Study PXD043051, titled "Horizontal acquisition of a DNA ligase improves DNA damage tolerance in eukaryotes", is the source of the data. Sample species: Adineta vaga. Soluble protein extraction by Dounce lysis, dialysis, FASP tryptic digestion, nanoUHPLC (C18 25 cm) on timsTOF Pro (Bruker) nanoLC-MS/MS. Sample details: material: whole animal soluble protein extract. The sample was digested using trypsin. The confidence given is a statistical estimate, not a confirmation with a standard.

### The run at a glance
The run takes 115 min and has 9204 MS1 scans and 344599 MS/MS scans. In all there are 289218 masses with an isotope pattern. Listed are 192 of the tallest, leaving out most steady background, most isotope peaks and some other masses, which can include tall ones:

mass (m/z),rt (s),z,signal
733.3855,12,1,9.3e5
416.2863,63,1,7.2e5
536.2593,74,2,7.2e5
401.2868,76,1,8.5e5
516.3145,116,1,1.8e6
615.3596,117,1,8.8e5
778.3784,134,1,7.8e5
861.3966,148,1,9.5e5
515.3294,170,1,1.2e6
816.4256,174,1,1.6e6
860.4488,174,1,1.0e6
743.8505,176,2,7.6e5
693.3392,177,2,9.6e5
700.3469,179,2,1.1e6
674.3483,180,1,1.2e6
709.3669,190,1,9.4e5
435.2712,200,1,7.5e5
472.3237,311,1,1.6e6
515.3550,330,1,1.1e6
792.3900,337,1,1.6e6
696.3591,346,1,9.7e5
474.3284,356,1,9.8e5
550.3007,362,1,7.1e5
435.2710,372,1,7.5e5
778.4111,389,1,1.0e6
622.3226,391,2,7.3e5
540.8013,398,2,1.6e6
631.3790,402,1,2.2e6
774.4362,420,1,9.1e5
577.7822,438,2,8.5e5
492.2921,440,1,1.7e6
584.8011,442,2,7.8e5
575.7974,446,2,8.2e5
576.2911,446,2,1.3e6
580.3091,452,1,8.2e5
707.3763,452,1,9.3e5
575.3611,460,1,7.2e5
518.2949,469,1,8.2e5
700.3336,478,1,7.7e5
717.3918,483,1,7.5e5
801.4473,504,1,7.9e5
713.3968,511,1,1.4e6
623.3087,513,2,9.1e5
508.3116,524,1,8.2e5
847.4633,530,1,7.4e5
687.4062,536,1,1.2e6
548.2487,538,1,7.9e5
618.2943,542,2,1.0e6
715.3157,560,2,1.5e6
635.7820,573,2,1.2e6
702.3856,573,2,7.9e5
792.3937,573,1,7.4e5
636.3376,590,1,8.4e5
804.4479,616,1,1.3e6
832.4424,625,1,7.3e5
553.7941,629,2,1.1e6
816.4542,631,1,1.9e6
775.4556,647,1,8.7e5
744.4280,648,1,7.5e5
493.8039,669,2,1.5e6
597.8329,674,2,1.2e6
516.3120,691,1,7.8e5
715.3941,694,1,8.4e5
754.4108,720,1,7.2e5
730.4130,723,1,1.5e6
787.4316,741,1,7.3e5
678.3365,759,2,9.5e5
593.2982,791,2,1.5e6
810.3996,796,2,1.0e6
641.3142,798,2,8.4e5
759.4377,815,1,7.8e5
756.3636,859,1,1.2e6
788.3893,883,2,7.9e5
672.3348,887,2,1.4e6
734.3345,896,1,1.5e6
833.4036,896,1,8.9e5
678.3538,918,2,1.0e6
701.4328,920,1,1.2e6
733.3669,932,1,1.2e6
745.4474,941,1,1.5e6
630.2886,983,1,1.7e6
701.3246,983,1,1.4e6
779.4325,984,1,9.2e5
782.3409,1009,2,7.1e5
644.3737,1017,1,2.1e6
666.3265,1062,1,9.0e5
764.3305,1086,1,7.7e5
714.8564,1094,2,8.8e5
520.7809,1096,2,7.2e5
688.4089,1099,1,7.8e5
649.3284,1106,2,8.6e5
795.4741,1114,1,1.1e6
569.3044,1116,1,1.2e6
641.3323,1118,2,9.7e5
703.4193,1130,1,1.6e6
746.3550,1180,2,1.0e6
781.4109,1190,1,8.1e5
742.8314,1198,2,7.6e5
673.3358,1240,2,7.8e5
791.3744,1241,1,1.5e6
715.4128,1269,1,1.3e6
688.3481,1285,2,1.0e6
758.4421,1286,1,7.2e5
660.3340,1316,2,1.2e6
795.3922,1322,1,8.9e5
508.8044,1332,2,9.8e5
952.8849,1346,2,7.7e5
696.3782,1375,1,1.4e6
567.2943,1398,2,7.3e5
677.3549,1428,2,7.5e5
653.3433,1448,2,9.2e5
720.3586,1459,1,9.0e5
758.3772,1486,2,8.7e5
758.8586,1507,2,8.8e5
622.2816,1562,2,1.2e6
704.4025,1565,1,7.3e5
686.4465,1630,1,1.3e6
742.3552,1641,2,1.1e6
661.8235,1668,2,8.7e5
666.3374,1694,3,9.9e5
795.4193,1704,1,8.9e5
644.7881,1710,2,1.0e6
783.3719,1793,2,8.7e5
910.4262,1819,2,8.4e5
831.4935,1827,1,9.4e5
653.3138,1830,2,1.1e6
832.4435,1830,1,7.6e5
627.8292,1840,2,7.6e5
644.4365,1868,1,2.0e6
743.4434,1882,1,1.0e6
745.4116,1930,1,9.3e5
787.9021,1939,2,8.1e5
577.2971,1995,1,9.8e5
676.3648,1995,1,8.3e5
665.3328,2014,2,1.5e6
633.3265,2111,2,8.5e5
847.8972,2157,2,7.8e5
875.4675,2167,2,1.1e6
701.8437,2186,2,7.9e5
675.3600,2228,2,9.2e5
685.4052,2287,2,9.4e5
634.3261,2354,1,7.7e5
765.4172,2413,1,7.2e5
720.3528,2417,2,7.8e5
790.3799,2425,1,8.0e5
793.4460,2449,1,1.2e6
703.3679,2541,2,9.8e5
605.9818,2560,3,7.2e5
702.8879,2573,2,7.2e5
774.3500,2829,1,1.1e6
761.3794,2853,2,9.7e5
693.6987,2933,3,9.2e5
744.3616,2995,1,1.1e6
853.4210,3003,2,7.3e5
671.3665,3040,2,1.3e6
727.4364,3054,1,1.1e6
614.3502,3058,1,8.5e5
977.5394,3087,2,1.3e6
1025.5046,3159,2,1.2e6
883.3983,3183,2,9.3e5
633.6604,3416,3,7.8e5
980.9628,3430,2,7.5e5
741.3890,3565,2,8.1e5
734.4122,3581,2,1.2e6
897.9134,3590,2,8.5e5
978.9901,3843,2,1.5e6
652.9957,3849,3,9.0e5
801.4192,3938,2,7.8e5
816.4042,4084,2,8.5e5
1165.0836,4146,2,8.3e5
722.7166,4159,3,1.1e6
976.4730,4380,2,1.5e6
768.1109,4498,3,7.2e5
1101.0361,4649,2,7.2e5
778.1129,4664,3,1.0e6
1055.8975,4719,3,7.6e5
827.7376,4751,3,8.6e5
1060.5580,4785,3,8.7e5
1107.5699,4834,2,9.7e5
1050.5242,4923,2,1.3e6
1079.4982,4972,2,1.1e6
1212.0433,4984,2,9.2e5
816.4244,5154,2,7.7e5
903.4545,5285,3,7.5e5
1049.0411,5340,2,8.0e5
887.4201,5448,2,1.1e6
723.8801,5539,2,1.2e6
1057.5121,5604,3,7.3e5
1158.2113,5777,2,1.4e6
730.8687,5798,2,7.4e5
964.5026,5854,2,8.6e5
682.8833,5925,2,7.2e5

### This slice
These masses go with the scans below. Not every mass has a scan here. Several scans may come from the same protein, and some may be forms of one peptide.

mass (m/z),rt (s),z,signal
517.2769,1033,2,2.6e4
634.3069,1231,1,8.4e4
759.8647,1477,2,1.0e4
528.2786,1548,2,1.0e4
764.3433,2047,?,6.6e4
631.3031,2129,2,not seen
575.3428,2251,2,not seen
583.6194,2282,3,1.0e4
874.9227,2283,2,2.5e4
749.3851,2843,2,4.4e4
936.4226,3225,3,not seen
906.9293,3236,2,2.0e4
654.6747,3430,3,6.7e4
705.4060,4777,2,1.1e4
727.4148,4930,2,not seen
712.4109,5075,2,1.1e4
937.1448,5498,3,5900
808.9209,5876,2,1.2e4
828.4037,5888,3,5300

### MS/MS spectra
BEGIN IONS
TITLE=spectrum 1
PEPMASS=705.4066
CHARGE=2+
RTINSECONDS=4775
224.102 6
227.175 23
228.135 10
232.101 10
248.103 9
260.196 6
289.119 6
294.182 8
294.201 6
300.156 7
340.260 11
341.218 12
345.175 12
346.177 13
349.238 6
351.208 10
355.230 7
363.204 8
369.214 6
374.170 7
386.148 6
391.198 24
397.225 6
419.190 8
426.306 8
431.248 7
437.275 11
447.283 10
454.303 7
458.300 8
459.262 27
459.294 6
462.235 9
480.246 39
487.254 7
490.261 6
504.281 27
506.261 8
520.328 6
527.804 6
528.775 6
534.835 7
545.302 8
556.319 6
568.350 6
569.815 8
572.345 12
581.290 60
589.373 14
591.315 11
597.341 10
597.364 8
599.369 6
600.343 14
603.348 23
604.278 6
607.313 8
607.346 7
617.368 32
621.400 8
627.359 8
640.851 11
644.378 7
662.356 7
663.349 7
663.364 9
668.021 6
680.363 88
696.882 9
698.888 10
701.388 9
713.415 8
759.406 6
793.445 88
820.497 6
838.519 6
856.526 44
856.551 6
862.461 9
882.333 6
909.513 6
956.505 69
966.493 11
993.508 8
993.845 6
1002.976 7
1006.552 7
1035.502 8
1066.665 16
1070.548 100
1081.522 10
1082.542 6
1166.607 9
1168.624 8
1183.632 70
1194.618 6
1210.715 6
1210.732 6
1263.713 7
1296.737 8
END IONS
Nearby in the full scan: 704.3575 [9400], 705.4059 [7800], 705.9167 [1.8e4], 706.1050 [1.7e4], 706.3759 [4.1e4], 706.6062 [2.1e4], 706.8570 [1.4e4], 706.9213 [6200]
Rank 1: LIINYLVTEGFK (prob. 0.99)
From: peptidylprolyl isomerase (VCS650_LOCUS26775, A0A814XYM2, Adineta steineri)
Explained peaks:
| m/z | ion |
|---|---|
| 227.18 | b2 |
| 228.14 | int. IN |
| 294.18 | y2 |
| 340.26 | b3 |
| 341.22 | int. IIN |
| 351.21 | y3 |
| 391.20 | int. INY |
| 397.23 | y7^2+ |
| 426.31 | a4 |
| 437.28 | b4-NH3 |
| 454.30 | b4 |
| 462.24 | y4-H2O |
| 480.25 | y4 |
| 504.28 | int. IINY |
| 581.29 | y5 |
| 589.37 | a5 |
| 600.34 | b5-NH3 |
| 617.37 | b5 |
| 662.36 | y6-H2O |
| 680.36 | y6 |
| 696.88 | precursor-NH3^2+ |
| 713.42 | b6-NH3 |
| 793.45 | y7 |
| 956.51 | y8 |
| 1070.55 | y9 |
| 1166.61 | y10-NH3 |
| 1183.63 | y10 |
| 1263.71 | b11 |
| 1296.74 | y11 |

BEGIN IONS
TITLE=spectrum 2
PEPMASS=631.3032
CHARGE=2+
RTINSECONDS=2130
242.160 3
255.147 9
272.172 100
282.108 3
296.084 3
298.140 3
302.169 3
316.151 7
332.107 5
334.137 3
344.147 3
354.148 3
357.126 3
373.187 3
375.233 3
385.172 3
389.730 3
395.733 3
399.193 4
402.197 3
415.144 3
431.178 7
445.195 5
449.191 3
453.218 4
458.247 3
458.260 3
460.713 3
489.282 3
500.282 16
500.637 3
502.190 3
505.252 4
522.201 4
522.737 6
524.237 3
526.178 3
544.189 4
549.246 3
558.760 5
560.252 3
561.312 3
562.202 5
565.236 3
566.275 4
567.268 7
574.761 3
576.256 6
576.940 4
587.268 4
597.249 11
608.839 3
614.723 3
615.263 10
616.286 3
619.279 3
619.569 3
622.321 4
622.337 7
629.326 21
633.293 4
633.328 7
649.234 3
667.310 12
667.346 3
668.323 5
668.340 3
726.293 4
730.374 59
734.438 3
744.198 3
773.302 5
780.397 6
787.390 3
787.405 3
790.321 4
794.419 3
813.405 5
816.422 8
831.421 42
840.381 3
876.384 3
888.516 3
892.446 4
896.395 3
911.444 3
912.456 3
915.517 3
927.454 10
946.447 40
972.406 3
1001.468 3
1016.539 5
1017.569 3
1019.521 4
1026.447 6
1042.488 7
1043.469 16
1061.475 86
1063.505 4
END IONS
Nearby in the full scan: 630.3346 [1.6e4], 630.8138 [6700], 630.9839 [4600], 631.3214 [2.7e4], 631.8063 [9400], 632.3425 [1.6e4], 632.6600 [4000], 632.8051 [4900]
Rank 1: no confident match

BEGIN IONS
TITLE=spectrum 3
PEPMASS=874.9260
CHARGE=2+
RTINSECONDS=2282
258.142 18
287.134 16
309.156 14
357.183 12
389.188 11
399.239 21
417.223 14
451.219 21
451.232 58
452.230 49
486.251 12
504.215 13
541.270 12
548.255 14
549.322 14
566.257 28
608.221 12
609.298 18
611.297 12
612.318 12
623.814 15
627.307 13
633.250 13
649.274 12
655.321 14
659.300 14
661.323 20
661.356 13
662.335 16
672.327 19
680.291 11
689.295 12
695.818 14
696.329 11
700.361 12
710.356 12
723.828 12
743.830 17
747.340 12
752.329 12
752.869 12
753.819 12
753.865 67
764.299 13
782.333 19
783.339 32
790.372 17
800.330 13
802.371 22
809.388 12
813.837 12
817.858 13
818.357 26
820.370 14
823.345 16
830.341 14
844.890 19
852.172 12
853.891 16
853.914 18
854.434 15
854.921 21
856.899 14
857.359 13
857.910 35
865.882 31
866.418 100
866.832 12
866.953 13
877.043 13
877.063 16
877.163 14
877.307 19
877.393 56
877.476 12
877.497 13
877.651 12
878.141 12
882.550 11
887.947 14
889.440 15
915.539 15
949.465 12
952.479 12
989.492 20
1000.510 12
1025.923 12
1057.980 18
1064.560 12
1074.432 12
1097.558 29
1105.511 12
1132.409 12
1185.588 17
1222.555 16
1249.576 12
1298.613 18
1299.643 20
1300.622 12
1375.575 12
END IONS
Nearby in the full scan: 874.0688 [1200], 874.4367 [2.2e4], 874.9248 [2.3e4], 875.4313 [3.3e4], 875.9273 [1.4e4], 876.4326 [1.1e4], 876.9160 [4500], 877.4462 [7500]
Rank 1: LEREPTQLSEDFER (prob. 0.99)
From: Uncharacterized protein (IZO911_LOCUS24094, A0A819LRA8, Adineta steineri)
Explained peaks:
| m/z | ion |
|---|---|
| 287.13 | y2-NH3 |
| 399.24 | b3 |
| 451.23 | y3 |
| 548.26 | y4-H2O |
| 566.26 | y4 |
| 611.30 | y10^2+ |
| 753.87 | y12^2+ |
| 782.33 | y6 |
| 809.39 | y13-H2O^2+ |
| 854.43 | b7 |
| 866.42 | precursor-NH3^2+ |
| 877.39 | y7-H2O |
| 1298.61 | b11 |

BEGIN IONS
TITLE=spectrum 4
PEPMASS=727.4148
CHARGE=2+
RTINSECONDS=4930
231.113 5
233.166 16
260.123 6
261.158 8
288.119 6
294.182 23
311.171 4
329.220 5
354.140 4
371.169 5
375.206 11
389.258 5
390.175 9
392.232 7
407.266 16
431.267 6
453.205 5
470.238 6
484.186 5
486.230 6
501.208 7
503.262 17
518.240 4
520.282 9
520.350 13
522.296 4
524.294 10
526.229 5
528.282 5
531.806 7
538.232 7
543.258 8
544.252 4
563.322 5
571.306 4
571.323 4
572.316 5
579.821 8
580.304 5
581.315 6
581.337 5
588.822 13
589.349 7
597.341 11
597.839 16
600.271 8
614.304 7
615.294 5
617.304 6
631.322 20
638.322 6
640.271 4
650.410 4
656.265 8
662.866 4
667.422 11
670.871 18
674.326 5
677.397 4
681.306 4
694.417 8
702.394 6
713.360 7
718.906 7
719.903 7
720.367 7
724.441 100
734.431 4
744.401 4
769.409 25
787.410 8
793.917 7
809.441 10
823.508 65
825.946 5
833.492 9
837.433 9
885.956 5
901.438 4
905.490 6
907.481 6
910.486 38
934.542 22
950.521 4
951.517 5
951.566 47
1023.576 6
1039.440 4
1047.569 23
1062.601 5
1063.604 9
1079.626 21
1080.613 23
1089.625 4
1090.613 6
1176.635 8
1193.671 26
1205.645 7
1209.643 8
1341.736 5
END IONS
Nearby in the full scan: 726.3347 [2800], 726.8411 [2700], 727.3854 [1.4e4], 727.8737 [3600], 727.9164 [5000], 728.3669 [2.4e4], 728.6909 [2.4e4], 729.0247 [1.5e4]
Rank 1: IFNQQVGFLLFK (prob. 0.75)
Explained peaks:
| m/z | ion |
|---|---|
| 233.17 | a2 |
| 261.16 | b2 |
| 294.18 | y2 |
| 371.17 | int. NQQ |
| 375.21 | b3 |
| 389.26 | y3-H2O |
| 390.18 | int. FNQ |
| 407.27 | y3 |
| 431.27 | int. GFLL |
| 470.24 | int. NQQV |
| 486.23 | b4-NH3 |
| 503.26 | b4 |
| 518.24 | int. FNQQ |
| 520.35 | y4 |
| 531.81 | y9-NH3^2+ |
| 588.82 | y10-NH3^2+ |
| 597.34 | y10^2+ |
| 631.32 | b5 |
| 667.42 | y5 |
| 670.87 | y11^2+ |
| 713.36 | b6-NH3 |
| 718.91 | precursor-NH3^2+ |
| 724.44 | y6 |
| 787.41 | b7 |
| 823.51 | y7 |
| 934.54 | y8-NH3 |
| 951.57 | y8 |
| 1047.57 | b9 |
| 1062.60 | y9-NH3 |
| 1079.63 | y9 |
| 1176.64 | y10-NH3 |
| 1193.67 | y10 |

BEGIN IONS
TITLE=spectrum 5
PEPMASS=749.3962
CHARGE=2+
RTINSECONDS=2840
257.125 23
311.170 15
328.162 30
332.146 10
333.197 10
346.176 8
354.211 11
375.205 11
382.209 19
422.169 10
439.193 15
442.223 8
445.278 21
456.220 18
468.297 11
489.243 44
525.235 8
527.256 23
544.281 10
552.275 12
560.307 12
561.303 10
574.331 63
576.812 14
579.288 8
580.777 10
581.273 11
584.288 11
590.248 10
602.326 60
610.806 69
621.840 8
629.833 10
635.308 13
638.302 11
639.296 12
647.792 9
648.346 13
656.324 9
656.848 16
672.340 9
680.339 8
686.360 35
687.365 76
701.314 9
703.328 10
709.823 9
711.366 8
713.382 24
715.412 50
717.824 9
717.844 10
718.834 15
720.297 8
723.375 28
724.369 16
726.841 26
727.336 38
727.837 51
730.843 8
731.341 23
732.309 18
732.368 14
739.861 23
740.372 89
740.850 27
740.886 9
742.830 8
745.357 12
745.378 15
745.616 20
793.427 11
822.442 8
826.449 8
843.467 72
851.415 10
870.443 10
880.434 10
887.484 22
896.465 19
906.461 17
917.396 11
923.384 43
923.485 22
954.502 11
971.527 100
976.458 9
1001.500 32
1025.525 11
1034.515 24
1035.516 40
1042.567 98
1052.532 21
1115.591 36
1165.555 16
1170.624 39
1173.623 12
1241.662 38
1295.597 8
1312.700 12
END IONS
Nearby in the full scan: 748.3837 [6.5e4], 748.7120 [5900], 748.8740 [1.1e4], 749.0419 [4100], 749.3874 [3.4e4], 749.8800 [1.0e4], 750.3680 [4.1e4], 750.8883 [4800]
Rank 1: NAAAQAQQLLNEAR (prob. 0.99)
From: Uncharacterized protein (EDS130_LOCUS24855, A0A814QQ65, Adineta ricciae)
Explained peaks:
| m/z | ion |
|---|---|
| 257.13 | b3 |
| 328.16 | b4 |
| 439.19 | b5-NH3 |
| 456.22 | b5 |
| 489.24 | y4 |
| 527.26 | b6 |
| 576.81 | y10-H2O^2+ |
| 602.33 | y5 |
| 648.35 | y12-NH3^2+ |
| 656.85 | y12^2+ |
| 715.41 | y6 |
| 740.89 | precursor-NH3^2+ |
| 826.45 | y7-NH3 |
| 843.47 | y7 |
| 896.47 | b9 |
| 954.50 | y8-NH3 |
| 971.53 | y8 |
| 1042.57 | y9 |
| 1170.62 | y10 |
| 1241.66 | y11 |
| 1312.70 | y12 |

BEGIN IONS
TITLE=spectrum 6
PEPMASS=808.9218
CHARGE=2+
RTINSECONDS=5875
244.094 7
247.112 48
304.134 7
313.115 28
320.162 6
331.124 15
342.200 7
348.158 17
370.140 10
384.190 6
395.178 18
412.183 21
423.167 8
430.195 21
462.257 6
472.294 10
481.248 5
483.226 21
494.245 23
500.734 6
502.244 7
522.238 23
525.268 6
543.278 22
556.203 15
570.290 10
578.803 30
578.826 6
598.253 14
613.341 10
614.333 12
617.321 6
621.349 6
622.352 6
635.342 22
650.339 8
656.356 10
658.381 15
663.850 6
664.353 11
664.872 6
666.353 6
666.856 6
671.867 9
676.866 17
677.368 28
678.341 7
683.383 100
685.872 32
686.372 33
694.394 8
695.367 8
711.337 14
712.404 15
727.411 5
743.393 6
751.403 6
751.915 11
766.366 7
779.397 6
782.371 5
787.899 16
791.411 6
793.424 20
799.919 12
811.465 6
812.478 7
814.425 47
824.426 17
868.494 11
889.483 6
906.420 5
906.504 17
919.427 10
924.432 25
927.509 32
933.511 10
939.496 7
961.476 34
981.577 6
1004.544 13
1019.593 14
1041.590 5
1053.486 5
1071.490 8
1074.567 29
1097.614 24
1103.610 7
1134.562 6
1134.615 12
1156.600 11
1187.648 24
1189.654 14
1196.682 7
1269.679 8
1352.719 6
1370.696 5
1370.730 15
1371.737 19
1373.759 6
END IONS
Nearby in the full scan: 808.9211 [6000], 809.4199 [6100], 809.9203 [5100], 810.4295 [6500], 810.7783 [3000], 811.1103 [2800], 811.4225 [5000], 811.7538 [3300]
Rank 1: NESVIIDESLDVKR (prob. 0.45)
From: Uncharacterized protein (EDS130_LOCUS2333, A0A813PDJ2, Adineta ricciae), if the peptide is right
Explained peaks:
| m/z | ion |
|---|---|
| 244.09 | b2 |
| 313.12 | b3-H2O |
| 331.12 | b3 |
| 412.18 | b4-H2O |
| 430.20 | b4 |
| 481.25 | y8^2+ |
| 525.27 | b5-H2O |
| 543.28 | b5 |
| 656.36 | b6 |
| 743.39 | y13-NH3^2+ |
| 751.92 | y13^2+ |
| 799.92 | precursor-H2O^2+ |
| 961.48 | y8 |
| 1074.57 | y9 |
| 1187.65 | y10 |
| 1373.76 | y12 |

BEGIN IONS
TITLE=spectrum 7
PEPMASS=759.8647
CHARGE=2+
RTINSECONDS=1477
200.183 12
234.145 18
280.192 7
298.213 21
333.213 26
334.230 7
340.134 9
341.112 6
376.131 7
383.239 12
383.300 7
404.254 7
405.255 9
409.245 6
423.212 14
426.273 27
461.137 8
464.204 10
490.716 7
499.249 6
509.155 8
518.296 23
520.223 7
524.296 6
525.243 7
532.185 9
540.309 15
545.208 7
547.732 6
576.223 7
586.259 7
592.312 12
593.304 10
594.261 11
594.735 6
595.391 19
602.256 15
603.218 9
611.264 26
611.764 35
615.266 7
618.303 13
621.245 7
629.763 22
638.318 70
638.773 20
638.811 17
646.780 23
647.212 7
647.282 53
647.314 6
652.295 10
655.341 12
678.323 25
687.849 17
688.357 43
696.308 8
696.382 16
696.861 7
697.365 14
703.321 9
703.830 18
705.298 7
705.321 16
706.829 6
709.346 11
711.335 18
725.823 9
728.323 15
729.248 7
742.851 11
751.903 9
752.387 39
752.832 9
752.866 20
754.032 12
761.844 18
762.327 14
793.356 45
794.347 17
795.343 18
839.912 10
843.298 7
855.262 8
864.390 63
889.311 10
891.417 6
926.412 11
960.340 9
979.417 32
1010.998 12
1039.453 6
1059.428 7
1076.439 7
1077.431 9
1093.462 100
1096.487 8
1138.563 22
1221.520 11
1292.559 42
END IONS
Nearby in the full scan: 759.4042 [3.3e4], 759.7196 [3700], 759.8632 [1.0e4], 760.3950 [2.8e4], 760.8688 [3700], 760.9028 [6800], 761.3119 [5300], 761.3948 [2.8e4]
Rank 1: LLAQNDADC[+57.0215]NAVSK (prob. 0.75)
Explained peaks:
| m/z | ion |
|---|---|
| 234.15 | y2 |
| 298.21 | b3 |
| 333.21 | y3 |
| 404.25 | y4 |
| 409.25 | b4-NH3 |
| 426.27 | b4 |
| 518.30 | y5 |
| 540.31 | b5 |
| 602.26 | y11-H2O^2+ |
| 611.26 | y11^2+ |
| 611.76 | y11^2+ iso1 |
| 638.32 | b6-NH3 |
| 646.78 | y12^2+ |
| 655.34 | b6 |
| 678.32 | y6 |
| 703.32 | y13^2+ |
| 709.35 | b7-NH3 |
| 793.36 | y7 |
| 864.39 | y8 |
| 979.42 | y9 |
| 1076.44 | y10-NH3 |
| 1093.46 | y10 |
| 1221.52 | y11 |
| 1292.56 | y12 |

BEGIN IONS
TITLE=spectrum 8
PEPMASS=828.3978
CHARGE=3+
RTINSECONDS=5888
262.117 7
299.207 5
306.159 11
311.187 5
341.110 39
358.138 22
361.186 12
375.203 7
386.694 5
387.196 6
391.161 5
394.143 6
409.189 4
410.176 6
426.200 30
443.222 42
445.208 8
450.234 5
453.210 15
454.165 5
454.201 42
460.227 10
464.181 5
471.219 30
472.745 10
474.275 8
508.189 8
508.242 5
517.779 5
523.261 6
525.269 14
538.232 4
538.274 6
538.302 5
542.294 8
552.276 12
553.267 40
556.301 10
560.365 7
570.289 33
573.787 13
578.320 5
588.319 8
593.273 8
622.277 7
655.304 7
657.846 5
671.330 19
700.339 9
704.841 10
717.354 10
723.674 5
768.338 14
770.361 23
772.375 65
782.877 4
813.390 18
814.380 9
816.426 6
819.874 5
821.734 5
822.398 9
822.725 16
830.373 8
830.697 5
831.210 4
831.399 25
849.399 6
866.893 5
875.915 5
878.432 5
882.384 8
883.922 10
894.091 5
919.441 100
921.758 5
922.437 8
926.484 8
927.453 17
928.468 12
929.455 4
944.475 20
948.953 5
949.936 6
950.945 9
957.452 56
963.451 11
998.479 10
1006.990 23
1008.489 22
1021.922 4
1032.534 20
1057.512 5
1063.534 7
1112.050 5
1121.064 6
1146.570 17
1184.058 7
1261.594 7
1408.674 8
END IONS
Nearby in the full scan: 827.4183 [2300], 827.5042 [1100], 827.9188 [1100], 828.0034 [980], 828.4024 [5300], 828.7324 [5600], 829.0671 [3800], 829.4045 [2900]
Rank 1: QDNLVFNIMFDNIFTDLHMR (prob. 0.50); else QDNLVFNIMFDNIFTDIHMR (prob. 0.50)
The I/L forms fit the peaks equally well.
From: Uncharacterized protein (EDS130_LOCUS24855, A0A814QQ65, Adineta ricciae)
Explained peaks (top candidate):
| m/z | ion |
|---|---|
| 262.12 | int. FN |
| 306.16 | y2 |
| 341.11 | b3-NH3 |
| 358.14 | b3 |
| 361.19 | int. VFN |
| 375.20 | int. FNI |
| 386.69 | y6^2+ |
| 394.14 | int. MFD |
| 426.20 | y3-NH3 |
| 443.22 | y3 |
| 453.21 | b4-H2O |
| 454.20 | b4-NH3 |
| 460.23 | y7^2+ |
| 471.22 | b4 |
| 508.19 | int. MFDN |
| 542.29 | a5 |
| 552.28 | b5-H2O |
| 553.27 | b5-NH3 |
| 556.30 | y4 |
| 570.29 | b5 |
| 573.79 | y9^2+ |
| 671.33 | y5 |
| 700.34 | b6-NH3 |
| 704.84 | y11^2+ |
| 717.35 | b6 |
| 770.36 | y12^2+ |
| 772.38 | y6 |
| 813.39 | b7-H2O |
| 814.38 | b7-NH3 |
| 822.40 | precursor-H2O^3+ |
| 822.73 | precursor-NH3^3+ |
| 831.40 | b7 |
| 883.92 | y14^2+ |
| 919.44 | y7 |
| 926.48 | b8-H2O |
| 927.45 | b8-NH3 |
| 944.48 | b8 |
| 948.95 | y15-NH3^2+ |
| 957.45 | y15^2+ |
| 998.48 | y16-NH3^2+ |
| 1006.99 | y16^2+ |
| 1032.53 | y8 |
| 1057.51 | b9-H2O |
| 1063.53 | y17^2+ |
| 1112.05 | y18-NH3^2+ |
| 1146.57 | y9 |
| 1261.59 | y10 |
| 1408.67 | y11 |

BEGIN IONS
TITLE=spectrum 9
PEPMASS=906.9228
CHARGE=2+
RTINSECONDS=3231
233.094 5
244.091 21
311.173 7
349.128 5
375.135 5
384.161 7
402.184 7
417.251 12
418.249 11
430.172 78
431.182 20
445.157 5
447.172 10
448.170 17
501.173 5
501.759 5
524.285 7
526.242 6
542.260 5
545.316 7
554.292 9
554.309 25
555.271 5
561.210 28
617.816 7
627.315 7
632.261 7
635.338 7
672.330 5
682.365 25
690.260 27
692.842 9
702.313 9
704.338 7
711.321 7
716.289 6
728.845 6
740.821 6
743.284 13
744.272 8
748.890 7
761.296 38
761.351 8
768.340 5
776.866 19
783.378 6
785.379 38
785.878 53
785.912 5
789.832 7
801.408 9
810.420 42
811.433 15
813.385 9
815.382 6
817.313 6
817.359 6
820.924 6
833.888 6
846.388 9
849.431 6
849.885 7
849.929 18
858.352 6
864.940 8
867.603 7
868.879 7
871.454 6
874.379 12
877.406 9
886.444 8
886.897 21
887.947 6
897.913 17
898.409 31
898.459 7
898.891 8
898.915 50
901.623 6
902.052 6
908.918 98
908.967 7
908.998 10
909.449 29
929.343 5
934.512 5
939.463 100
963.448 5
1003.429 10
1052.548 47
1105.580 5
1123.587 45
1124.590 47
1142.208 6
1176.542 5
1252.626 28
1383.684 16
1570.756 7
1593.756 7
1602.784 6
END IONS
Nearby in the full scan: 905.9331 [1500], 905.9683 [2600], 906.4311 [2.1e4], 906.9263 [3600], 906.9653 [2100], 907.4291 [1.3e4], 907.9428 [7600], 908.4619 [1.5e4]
Rank 1: NEWMEAIEQQHLER (prob. 0.99)
From: a variant or close relative of peptidylprolyl isomerase (VCS650_LOCUS26775, A0A814XYM2, Adineta steineri)
Explained peaks:
| m/z | ion |
|---|---|
| 244.09 | b2 |
| 402.18 | a3 |
| 417.25 | y3 |
| 430.17 | b3 |
| 447.17 | int. EWM |
| 554.31 | y4 |
| 561.21 | b4 |
| 617.82 | y10-H2O^2+ |
| 682.37 | y5 |
| 690.26 | b5 |
| 743.28 | b6-H2O |
| 744.27 | b6-NH3 |
| 761.30 | b6 |
| 776.87 | y12-NH3^2+ |
| 785.38 | y12^2+ |
| 785.88 | y12^2+ iso1 |
| 810.42 | y6 |
| 846.39 | a7 |
| 849.89 | y13^2+ |
| 874.38 | b7 |
| 897.91 | precursor-H2O^2+ |
| 898.41 | precursor-NH3^2+ |
| 898.92 | precursor-NH3^2+ iso1 |
| 939.46 | y7 |
| 1003.43 | b8 |
| 1052.55 | y8 |
| 1105.58 | y9-H2O |
| 1123.59 | y9 |
| 1124.59 | y9 iso1 |
| 1252.63 | y10 |
| 1383.68 | y11 |

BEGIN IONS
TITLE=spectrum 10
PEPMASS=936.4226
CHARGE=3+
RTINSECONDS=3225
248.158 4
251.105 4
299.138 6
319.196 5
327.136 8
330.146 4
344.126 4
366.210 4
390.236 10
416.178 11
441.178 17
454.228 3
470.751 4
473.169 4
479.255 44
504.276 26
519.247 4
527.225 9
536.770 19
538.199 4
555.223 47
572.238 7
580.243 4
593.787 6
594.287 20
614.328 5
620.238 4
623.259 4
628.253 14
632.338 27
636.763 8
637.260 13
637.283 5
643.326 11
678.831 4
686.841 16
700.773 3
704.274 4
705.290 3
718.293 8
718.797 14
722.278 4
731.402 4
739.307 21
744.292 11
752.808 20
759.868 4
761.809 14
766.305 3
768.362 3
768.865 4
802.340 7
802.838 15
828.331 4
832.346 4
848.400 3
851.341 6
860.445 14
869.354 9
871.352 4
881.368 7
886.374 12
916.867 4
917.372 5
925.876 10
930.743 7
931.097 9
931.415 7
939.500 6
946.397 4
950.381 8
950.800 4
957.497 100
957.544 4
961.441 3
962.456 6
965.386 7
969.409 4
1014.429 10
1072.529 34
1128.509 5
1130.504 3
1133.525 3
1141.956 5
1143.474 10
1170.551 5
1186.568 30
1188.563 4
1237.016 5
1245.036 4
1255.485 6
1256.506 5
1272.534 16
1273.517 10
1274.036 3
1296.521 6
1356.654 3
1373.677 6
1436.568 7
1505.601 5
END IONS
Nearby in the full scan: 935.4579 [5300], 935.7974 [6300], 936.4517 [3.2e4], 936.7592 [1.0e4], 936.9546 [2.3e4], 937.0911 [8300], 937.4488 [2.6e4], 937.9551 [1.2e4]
Rank 1: YYNNQGFQEEYPVNDPEVNNAATK isolated at M+3 (prob. 0.55); else YYNNQGFQEEYPVN[+0.9840]DPEVNNAATK isolated at M+2 (prob. 0.15); else YYNNQGFQEEYPVNDPEVN[+0.9840]NAATK isolated at M+2 (prob. 0.15)
The extra dalton could be deamidation or an isotope peak.
From: Uncharacterized protein (IZO911_LOCUS24094, A0A819LRA8, Adineta steineri)
Explained peaks (top candidate):
| m/z | ion |
|---|---|
| 248.16 | y2 |
| 299.14 | a2 |
| 319.20 | y3 |
| 327.14 | b2 |
| 390.24 | y4 |
| 441.18 | b3 |
| 504.28 | y5 |
| 527.23 | a4 |
| 538.20 | b4-NH3 |
| 555.22 | b4 |
| 722.28 | b6-H2O |
| 869.35 | b7-H2O |
| 1255.49 | b10-H2O |
| 1256.51 | b10-NH3 |
| 1273.52 | b10 |
| 1436.57 | b11 |

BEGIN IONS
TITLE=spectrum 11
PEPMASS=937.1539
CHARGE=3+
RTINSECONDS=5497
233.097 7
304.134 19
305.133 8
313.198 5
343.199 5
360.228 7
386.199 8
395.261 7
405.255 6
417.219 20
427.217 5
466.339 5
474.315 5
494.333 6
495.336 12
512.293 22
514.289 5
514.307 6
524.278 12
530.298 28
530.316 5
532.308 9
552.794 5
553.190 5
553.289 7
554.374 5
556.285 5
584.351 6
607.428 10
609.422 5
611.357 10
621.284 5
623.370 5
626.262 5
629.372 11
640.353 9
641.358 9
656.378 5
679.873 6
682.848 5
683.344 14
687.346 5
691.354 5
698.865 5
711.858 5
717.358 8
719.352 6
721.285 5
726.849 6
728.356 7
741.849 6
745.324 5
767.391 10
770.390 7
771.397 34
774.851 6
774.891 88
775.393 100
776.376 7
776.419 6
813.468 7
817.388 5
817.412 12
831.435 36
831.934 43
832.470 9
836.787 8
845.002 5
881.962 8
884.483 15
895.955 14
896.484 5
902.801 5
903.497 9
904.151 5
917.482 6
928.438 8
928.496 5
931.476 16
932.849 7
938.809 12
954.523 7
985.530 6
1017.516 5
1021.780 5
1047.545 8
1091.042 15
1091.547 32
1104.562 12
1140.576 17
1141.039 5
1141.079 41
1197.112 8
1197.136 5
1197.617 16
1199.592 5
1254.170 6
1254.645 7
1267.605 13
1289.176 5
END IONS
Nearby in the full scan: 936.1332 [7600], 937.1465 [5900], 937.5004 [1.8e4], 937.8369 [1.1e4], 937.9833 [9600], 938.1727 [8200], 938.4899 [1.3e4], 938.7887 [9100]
Rank 1: TMALLVFDKPLESPYGYLMQISHR (prob. 0.65); else TMALLVFDKPLESPYGYLMQLSHR (prob. 0.30)
The I/L forms fit the peaks equally well.
From: peptidylprolyl isomerase (VCS650_LOCUS26775, A0A814XYM2, Adineta steineri)
Explained peaks (top candidate):
| m/z | ion |
|---|---|
| 233.10 | b2 |
| 304.13 | b3 |
| 360.23 | int. LVF |
| 386.20 | y6^2+ |
| 417.22 | b4 |
| 427.22 | int. PLES |
| 512.29 | y4 |
| 524.28 | y8^2+ |
| 530.30 | b5 |
| 552.79 | y9^2+ |
| 611.36 | b6-H2O |
| 629.37 | b6 |
| 640.35 | y5 |
| 679.87 | b12^2+ |
| 682.85 | y11^2+ |
| 717.36 | y12-H2O^2+ |
| 771.40 | y6 |
| 881.96 | b16^2+ |
| 884.48 | y7 |
| 895.96 | y15^2+ |
| 931.48 | precursor-NH3^3+ |
| 1017.52 | y17^2+ |
| 1047.55 | y8 |
| 1091.04 | y18^2+ |
| 1091.55 | y18^2+ iso1 |
| 1104.56 | y9 |
| 1140.58 | y19^2+ |
| 1141.08 | b20-NH3^2+ |
| 1197.11 | y20^2+ |
| 1197.62 | b21-NH3^2+ |
| 1267.61 | y10 |
| 1289.18 | y22^2+ |

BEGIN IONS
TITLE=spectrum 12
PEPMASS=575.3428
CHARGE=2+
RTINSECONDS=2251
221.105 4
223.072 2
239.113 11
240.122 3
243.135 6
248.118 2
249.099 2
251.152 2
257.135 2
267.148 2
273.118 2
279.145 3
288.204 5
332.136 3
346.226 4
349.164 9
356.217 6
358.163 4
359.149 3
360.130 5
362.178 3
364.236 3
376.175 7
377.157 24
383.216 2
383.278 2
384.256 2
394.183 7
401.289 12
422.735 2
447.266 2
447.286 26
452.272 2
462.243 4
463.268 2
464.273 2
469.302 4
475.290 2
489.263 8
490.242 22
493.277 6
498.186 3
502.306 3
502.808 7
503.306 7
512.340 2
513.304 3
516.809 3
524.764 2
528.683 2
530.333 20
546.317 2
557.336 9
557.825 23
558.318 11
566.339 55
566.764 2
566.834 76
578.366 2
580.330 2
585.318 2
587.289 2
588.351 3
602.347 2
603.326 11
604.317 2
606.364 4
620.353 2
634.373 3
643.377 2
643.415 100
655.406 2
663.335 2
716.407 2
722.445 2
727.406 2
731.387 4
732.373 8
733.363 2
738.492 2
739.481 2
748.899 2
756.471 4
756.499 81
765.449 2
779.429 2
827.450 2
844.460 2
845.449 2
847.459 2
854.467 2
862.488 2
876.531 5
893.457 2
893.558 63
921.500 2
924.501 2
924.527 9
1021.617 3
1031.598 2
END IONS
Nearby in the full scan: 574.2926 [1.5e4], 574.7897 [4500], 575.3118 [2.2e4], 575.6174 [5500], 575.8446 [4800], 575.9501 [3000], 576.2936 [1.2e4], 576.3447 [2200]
Rank 1: QQHLIELIR (prob. 0.99)
From: peptidylprolyl isomerase (VCS650_LOCUS26775, A0A814XYM2, Adineta steineri)
Explained peaks:
| m/z | ion |
|---|---|
| 239.11 | b2-H2O |
| 243.14 | int. IE |
| 251.15 | int. HL |
| 288.20 | y2 |
| 356.22 | int. LIE |
| 364.24 | int. HLI |
| 376.18 | b3-H2O |
| 377.16 | b3-NH3 |
| 383.28 | y3-H2O |
| 384.26 | y3-NH3 |
| 394.18 | b3 |
| 401.29 | y3 |
| 422.74 | b7-H2O^2+ |
| 447.29 | y7^2+ |
| 469.30 | int. LIEL |
| 489.26 | b4-H2O |
| 490.24 | b4-NH3 |
| 493.28 | int. HLIE |
| 502.31 | y8-H2O^2+ |
| 513.30 | y4-NH3 |
| 530.33 | y4 |
| 566.34 | precursor-H2O^2+ |
| 566.83 | precursor-NH3^2+ |
| 602.35 | b5-H2O |
| 603.33 | b5-NH3 |
| 620.35 | b5 |
| 643.42 | y5 |
| 731.39 | b6-H2O |
| 732.37 | b6-NH3 |
| 738.49 | y6-H2O |
| 739.48 | y6-NH3 |
| 756.50 | y6 |
| 844.46 | b7-H2O |
| 845.45 | b7-NH3 |
| 862.49 | b7 |
| 876.53 | y7-NH3 |
| 893.56 | y7 |
| 1021.62 | y8 |

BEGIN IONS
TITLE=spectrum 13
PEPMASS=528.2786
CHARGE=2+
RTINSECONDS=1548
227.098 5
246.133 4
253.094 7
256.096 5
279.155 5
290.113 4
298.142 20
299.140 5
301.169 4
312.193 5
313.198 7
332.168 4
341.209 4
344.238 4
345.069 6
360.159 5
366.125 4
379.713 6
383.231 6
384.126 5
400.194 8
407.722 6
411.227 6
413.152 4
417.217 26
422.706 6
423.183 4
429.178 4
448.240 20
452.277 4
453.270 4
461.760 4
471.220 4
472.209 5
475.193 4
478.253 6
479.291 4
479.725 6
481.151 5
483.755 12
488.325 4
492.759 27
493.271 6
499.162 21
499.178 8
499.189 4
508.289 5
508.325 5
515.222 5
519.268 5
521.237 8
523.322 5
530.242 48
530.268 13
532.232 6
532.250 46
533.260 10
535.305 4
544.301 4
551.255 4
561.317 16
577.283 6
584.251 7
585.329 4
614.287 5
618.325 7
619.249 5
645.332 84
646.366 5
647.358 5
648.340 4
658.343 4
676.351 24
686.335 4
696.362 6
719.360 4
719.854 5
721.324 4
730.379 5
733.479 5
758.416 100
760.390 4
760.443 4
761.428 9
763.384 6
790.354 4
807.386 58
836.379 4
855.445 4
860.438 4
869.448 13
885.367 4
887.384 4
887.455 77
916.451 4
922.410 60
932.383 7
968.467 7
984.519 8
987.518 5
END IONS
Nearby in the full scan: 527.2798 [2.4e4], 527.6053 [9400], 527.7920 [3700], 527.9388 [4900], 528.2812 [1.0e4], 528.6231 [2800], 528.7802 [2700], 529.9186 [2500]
Rank 1: APELLDQNR (prob. 0.99)
From: peptidylprolyl isomerase (VCS650_LOCUS26775, A0A814XYM2, Adineta steineri)
Explained peaks:
| m/z | ion |
|---|---|
| 298.14 | b3 |
| 379.71 | y6^2+ |
| 383.23 | a4 |
| 400.19 | y3-NH3 |
| 411.23 | b4 |
| 417.22 | y3 |
| 453.27 | int. PELL |
| 471.22 | int. LDQN |
| 483.76 | y8-H2O^2+ |
| 492.76 | y8^2+ |
| 515.22 | y4-NH3 |
| 519.27 | precursor-H2O^2+ |
| 532.25 | y4 |
| 645.33 | y5 |
| 696.36 | int. PELLDQ |
| 758.42 | y6 |
| 869.45 | y7-H2O |
| 887.46 | y7 |
| 984.52 | y8 |

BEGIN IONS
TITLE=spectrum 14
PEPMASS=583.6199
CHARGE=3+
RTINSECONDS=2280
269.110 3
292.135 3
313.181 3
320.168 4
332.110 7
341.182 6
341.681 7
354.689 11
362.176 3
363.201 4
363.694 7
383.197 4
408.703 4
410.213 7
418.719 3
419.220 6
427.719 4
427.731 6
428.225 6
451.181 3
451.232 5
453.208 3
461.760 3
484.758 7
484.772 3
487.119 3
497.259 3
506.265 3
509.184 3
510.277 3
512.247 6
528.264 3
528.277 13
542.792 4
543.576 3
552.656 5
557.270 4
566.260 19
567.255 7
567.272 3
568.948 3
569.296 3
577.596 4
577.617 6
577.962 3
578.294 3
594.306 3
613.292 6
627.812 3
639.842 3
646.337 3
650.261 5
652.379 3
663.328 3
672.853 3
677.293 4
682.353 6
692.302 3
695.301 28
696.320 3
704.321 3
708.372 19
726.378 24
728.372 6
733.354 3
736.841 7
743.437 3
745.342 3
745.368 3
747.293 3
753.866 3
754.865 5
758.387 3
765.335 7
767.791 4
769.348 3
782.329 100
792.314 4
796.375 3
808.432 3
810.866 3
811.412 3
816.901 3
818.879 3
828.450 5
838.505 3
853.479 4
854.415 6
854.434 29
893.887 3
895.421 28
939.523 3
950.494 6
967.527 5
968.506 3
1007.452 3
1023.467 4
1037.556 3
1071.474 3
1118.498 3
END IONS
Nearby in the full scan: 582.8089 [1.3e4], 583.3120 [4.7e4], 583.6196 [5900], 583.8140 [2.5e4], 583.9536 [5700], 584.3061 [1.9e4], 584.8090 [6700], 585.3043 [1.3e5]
The same neutral mass as scan 3, at another charge and at about the same time. Shared peaks include that scan's b7, y3, y4, y6 and y12^2+.
Rank 1: LEREPTQLSEDFER (prob. 0.99)
From: Uncharacterized protein (IZO911_LOCUS24094, A0A819LRA8, Adineta steineri)
Explained peaks:
| m/z | ion |
|---|---|
| 332.11 | int. SED |
| 354.69 | b6-H2O^2+ |
| 363.69 | b6^2+ |
| 418.72 | b7-H2O^2+ |
| 427.72 | b7^2+ |
| 451.23 | y3 |
| 510.28 | b4-H2O |
| 512.25 | y8^2+ |
| 528.28 | b4 |
| 566.26 | y4 |
| 577.62 | precursor-H2O^3+ |
| 677.29 | y5-H2O |
| 695.30 | y5 |
| 708.37 | b6-H2O |
| 726.38 | b6 |
| 745.34 | y12-NH3^2+ |
| 753.87 | y12^2+ |
| 782.33 | y6 |
| 854.43 | b7 |
| 895.42 | y7 |
| 939.52 | a8 |
| 950.49 | b8-NH3 |
| 967.53 | b8 |
| 1023.47 | y8 |

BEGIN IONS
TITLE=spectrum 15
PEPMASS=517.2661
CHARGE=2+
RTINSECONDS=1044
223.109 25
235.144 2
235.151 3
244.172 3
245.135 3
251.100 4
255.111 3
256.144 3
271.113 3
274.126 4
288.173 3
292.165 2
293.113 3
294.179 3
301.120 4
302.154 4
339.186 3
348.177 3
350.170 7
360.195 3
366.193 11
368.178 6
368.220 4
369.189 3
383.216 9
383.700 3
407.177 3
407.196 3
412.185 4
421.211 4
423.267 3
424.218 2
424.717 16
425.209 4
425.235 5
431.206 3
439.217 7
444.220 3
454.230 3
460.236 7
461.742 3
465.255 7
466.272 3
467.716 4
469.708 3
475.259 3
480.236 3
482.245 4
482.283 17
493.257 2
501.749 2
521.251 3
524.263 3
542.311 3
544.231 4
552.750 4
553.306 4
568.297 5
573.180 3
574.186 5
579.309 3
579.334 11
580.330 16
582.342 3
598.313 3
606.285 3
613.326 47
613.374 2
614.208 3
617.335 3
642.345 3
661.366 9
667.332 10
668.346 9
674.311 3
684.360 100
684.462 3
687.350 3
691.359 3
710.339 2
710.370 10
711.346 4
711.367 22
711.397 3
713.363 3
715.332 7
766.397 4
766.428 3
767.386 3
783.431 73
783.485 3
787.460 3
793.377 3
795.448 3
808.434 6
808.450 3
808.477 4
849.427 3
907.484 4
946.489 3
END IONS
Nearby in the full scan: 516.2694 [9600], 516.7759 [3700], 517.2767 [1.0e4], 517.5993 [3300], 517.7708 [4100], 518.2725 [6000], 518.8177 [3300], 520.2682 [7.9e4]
Rank 1: SYVAMVHAR (prob. 0.99)
From: Uncharacterized protein (IZO911_LOCUS17235, A0A814G9S9, Adineta steineri)
Explained peaks:
| m/z | ion |
|---|---|
| 223.11 | a2 |
| 251.10 | b2 |
| 302.15 | int. VAM |
| 350.17 | b3 |
| 366.19 | y3-NH3 |
| 368.18 | int. MVH |
| 383.22 | y3 |
| 383.70 | y7-NH3^2+ |
| 421.21 | b4 |
| 465.26 | y4-NH3 |
| 482.28 | y4 |
| 613.33 | y5 |
| 667.33 | y6-NH3 |
| 684.36 | y6 |
| 766.40 | y7-NH3 |
| 783.43 | y7 |
| 946.49 | y8 |

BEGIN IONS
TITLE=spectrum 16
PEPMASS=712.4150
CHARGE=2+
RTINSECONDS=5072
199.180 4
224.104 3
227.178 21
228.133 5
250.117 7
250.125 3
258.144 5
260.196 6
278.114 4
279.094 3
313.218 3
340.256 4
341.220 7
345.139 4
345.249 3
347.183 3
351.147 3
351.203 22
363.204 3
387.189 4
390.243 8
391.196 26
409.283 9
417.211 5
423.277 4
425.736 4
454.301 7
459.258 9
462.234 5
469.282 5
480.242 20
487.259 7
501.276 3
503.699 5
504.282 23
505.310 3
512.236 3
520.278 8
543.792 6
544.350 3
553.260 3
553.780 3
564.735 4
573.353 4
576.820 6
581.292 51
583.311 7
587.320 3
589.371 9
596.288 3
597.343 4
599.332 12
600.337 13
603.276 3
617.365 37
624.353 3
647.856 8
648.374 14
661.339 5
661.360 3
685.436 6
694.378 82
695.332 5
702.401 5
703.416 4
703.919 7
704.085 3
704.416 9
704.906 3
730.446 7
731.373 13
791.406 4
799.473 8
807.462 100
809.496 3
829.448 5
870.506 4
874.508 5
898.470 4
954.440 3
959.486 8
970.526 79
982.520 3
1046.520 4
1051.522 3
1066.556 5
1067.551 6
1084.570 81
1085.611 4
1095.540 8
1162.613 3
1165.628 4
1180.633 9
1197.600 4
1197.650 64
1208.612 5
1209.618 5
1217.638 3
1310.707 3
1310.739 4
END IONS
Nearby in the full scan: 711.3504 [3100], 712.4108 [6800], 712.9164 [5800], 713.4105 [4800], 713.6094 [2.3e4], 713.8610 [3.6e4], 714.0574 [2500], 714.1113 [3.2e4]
Rank 1: LIINYLITEGFK (prob. 0.99)
From: a variant or close relative of peptidylprolyl isomerase (VCS650_LOCUS26775, A0A814XYM2, Adineta steineri)
Explained peaks:
| m/z | ion |
|---|---|
| 199.18 | a2 |
| 227.18 | b2 |
| 228.13 | int. IN |
| 250.12 | int. NY-CO |
| 278.11 | int. NY |
| 340.26 | b3 |
| 341.22 | int. IIN |
| 351.20 | y3 |
| 391.20 | int. INY |
| 454.30 | b4 |
| 462.23 | y4-H2O |
| 480.24 | y4 |
| 504.28 | int. IINY |
| 581.29 | y5 |
| 589.37 | a5 |
| 599.33 | y10^2+ |
| 600.34 | b5-NH3 |
| 617.37 | b5 |
| 694.38 | y6 |
| 703.42 | precursor-H2O^2+ |
| 730.45 | b6 |
| 807.46 | y7 |
| 970.53 | y8 |
| 1066.56 | y9-H2O |
| 1067.55 | y9-NH3 |
| 1084.57 | y9 |
| 1180.63 | y10-NH3 |
| 1197.65 | y10 |
| 1310.74 | y11 |

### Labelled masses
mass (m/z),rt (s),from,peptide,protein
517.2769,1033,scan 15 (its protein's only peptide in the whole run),SYVAMVHAR,Uncharacterized protein (A0A814G9S9) (rests on one peptide)
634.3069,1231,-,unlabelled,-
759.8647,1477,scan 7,LLAQNDADC[+57.0215]NAVSK (uncertain),-
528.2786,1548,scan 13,APELLDQNR,peptidylprolyl isomerase (A0A814XYM2)
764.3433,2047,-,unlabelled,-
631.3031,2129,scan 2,unlabelled,-
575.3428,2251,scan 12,QQHLIELIR,peptidylprolyl isomerase (A0A814XYM2)
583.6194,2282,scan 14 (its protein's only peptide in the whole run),LEREPTQLSEDFER,Uncharacterized protein (A0A819LRA8) (rests on one peptide)
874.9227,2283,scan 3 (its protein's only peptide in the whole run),LEREPTQLSEDFER,Uncharacterized protein (A0A819LRA8) (rests on one peptide)
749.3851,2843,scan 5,NAAAQAQQLLNEAR,Uncharacterized protein (A0A814QQ65)
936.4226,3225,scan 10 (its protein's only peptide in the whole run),YYNNQGFQEEYPVNDPEVNNAATK isolated at M+3 (uncertain),Uncharacterized protein (A0A819LRA8) (rests on one peptide)
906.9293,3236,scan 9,NEWMEAIEQQHLER,a variant or close relative of peptidylprolyl isomerase (A0A814XYM2)
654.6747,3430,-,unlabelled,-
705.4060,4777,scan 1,LIINYLVTEGFK,peptidylprolyl isomerase (A0A814XYM2)
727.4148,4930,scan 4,IFNQQVGFLLFK (uncertain),-
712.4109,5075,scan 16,LIINYLITEGFK,a variant or close relative of peptidylprolyl isomerase (A0A814XYM2)
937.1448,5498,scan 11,TMALLVFDKPLESPYGYLMQISHR (I or L uncertain),peptidylprolyl isomerase (A0A814XYM2)
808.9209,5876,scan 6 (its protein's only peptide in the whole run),NESVIIDESLDVKR (only a guess),"Uncharacterized protein (A0A813PDJ2), if the peptide is right (rests on one peptide)"
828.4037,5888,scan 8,QDNLVFNIMFDNIFTDLHMR (I or L uncertain),Uncharacterized protein (A0A814QQ65)

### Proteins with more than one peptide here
- Scans 1, 9, 11, 12, 13 and 16: 6 peptides of peptidylprolyl isomerase (VCS650_LOCUS26775, A0A814XYM2, Adineta steineri) or of its close relatives.
- Scans 3, 10 and 14: 2 peptides of Uncharacterized protein (IZO911_LOCUS24094, A0A819LRA8, Adineta steineri). These scans cover residues 22-45 and 226-239 of its 358 residues.
- Scans 5 and 8: 2 peptides of Uncharacterized protein (EDS130_LOCUS24855, A0A814QQ65, Adineta ricciae). These scans cover residues 235-248 and 264-283 of its 352 residues.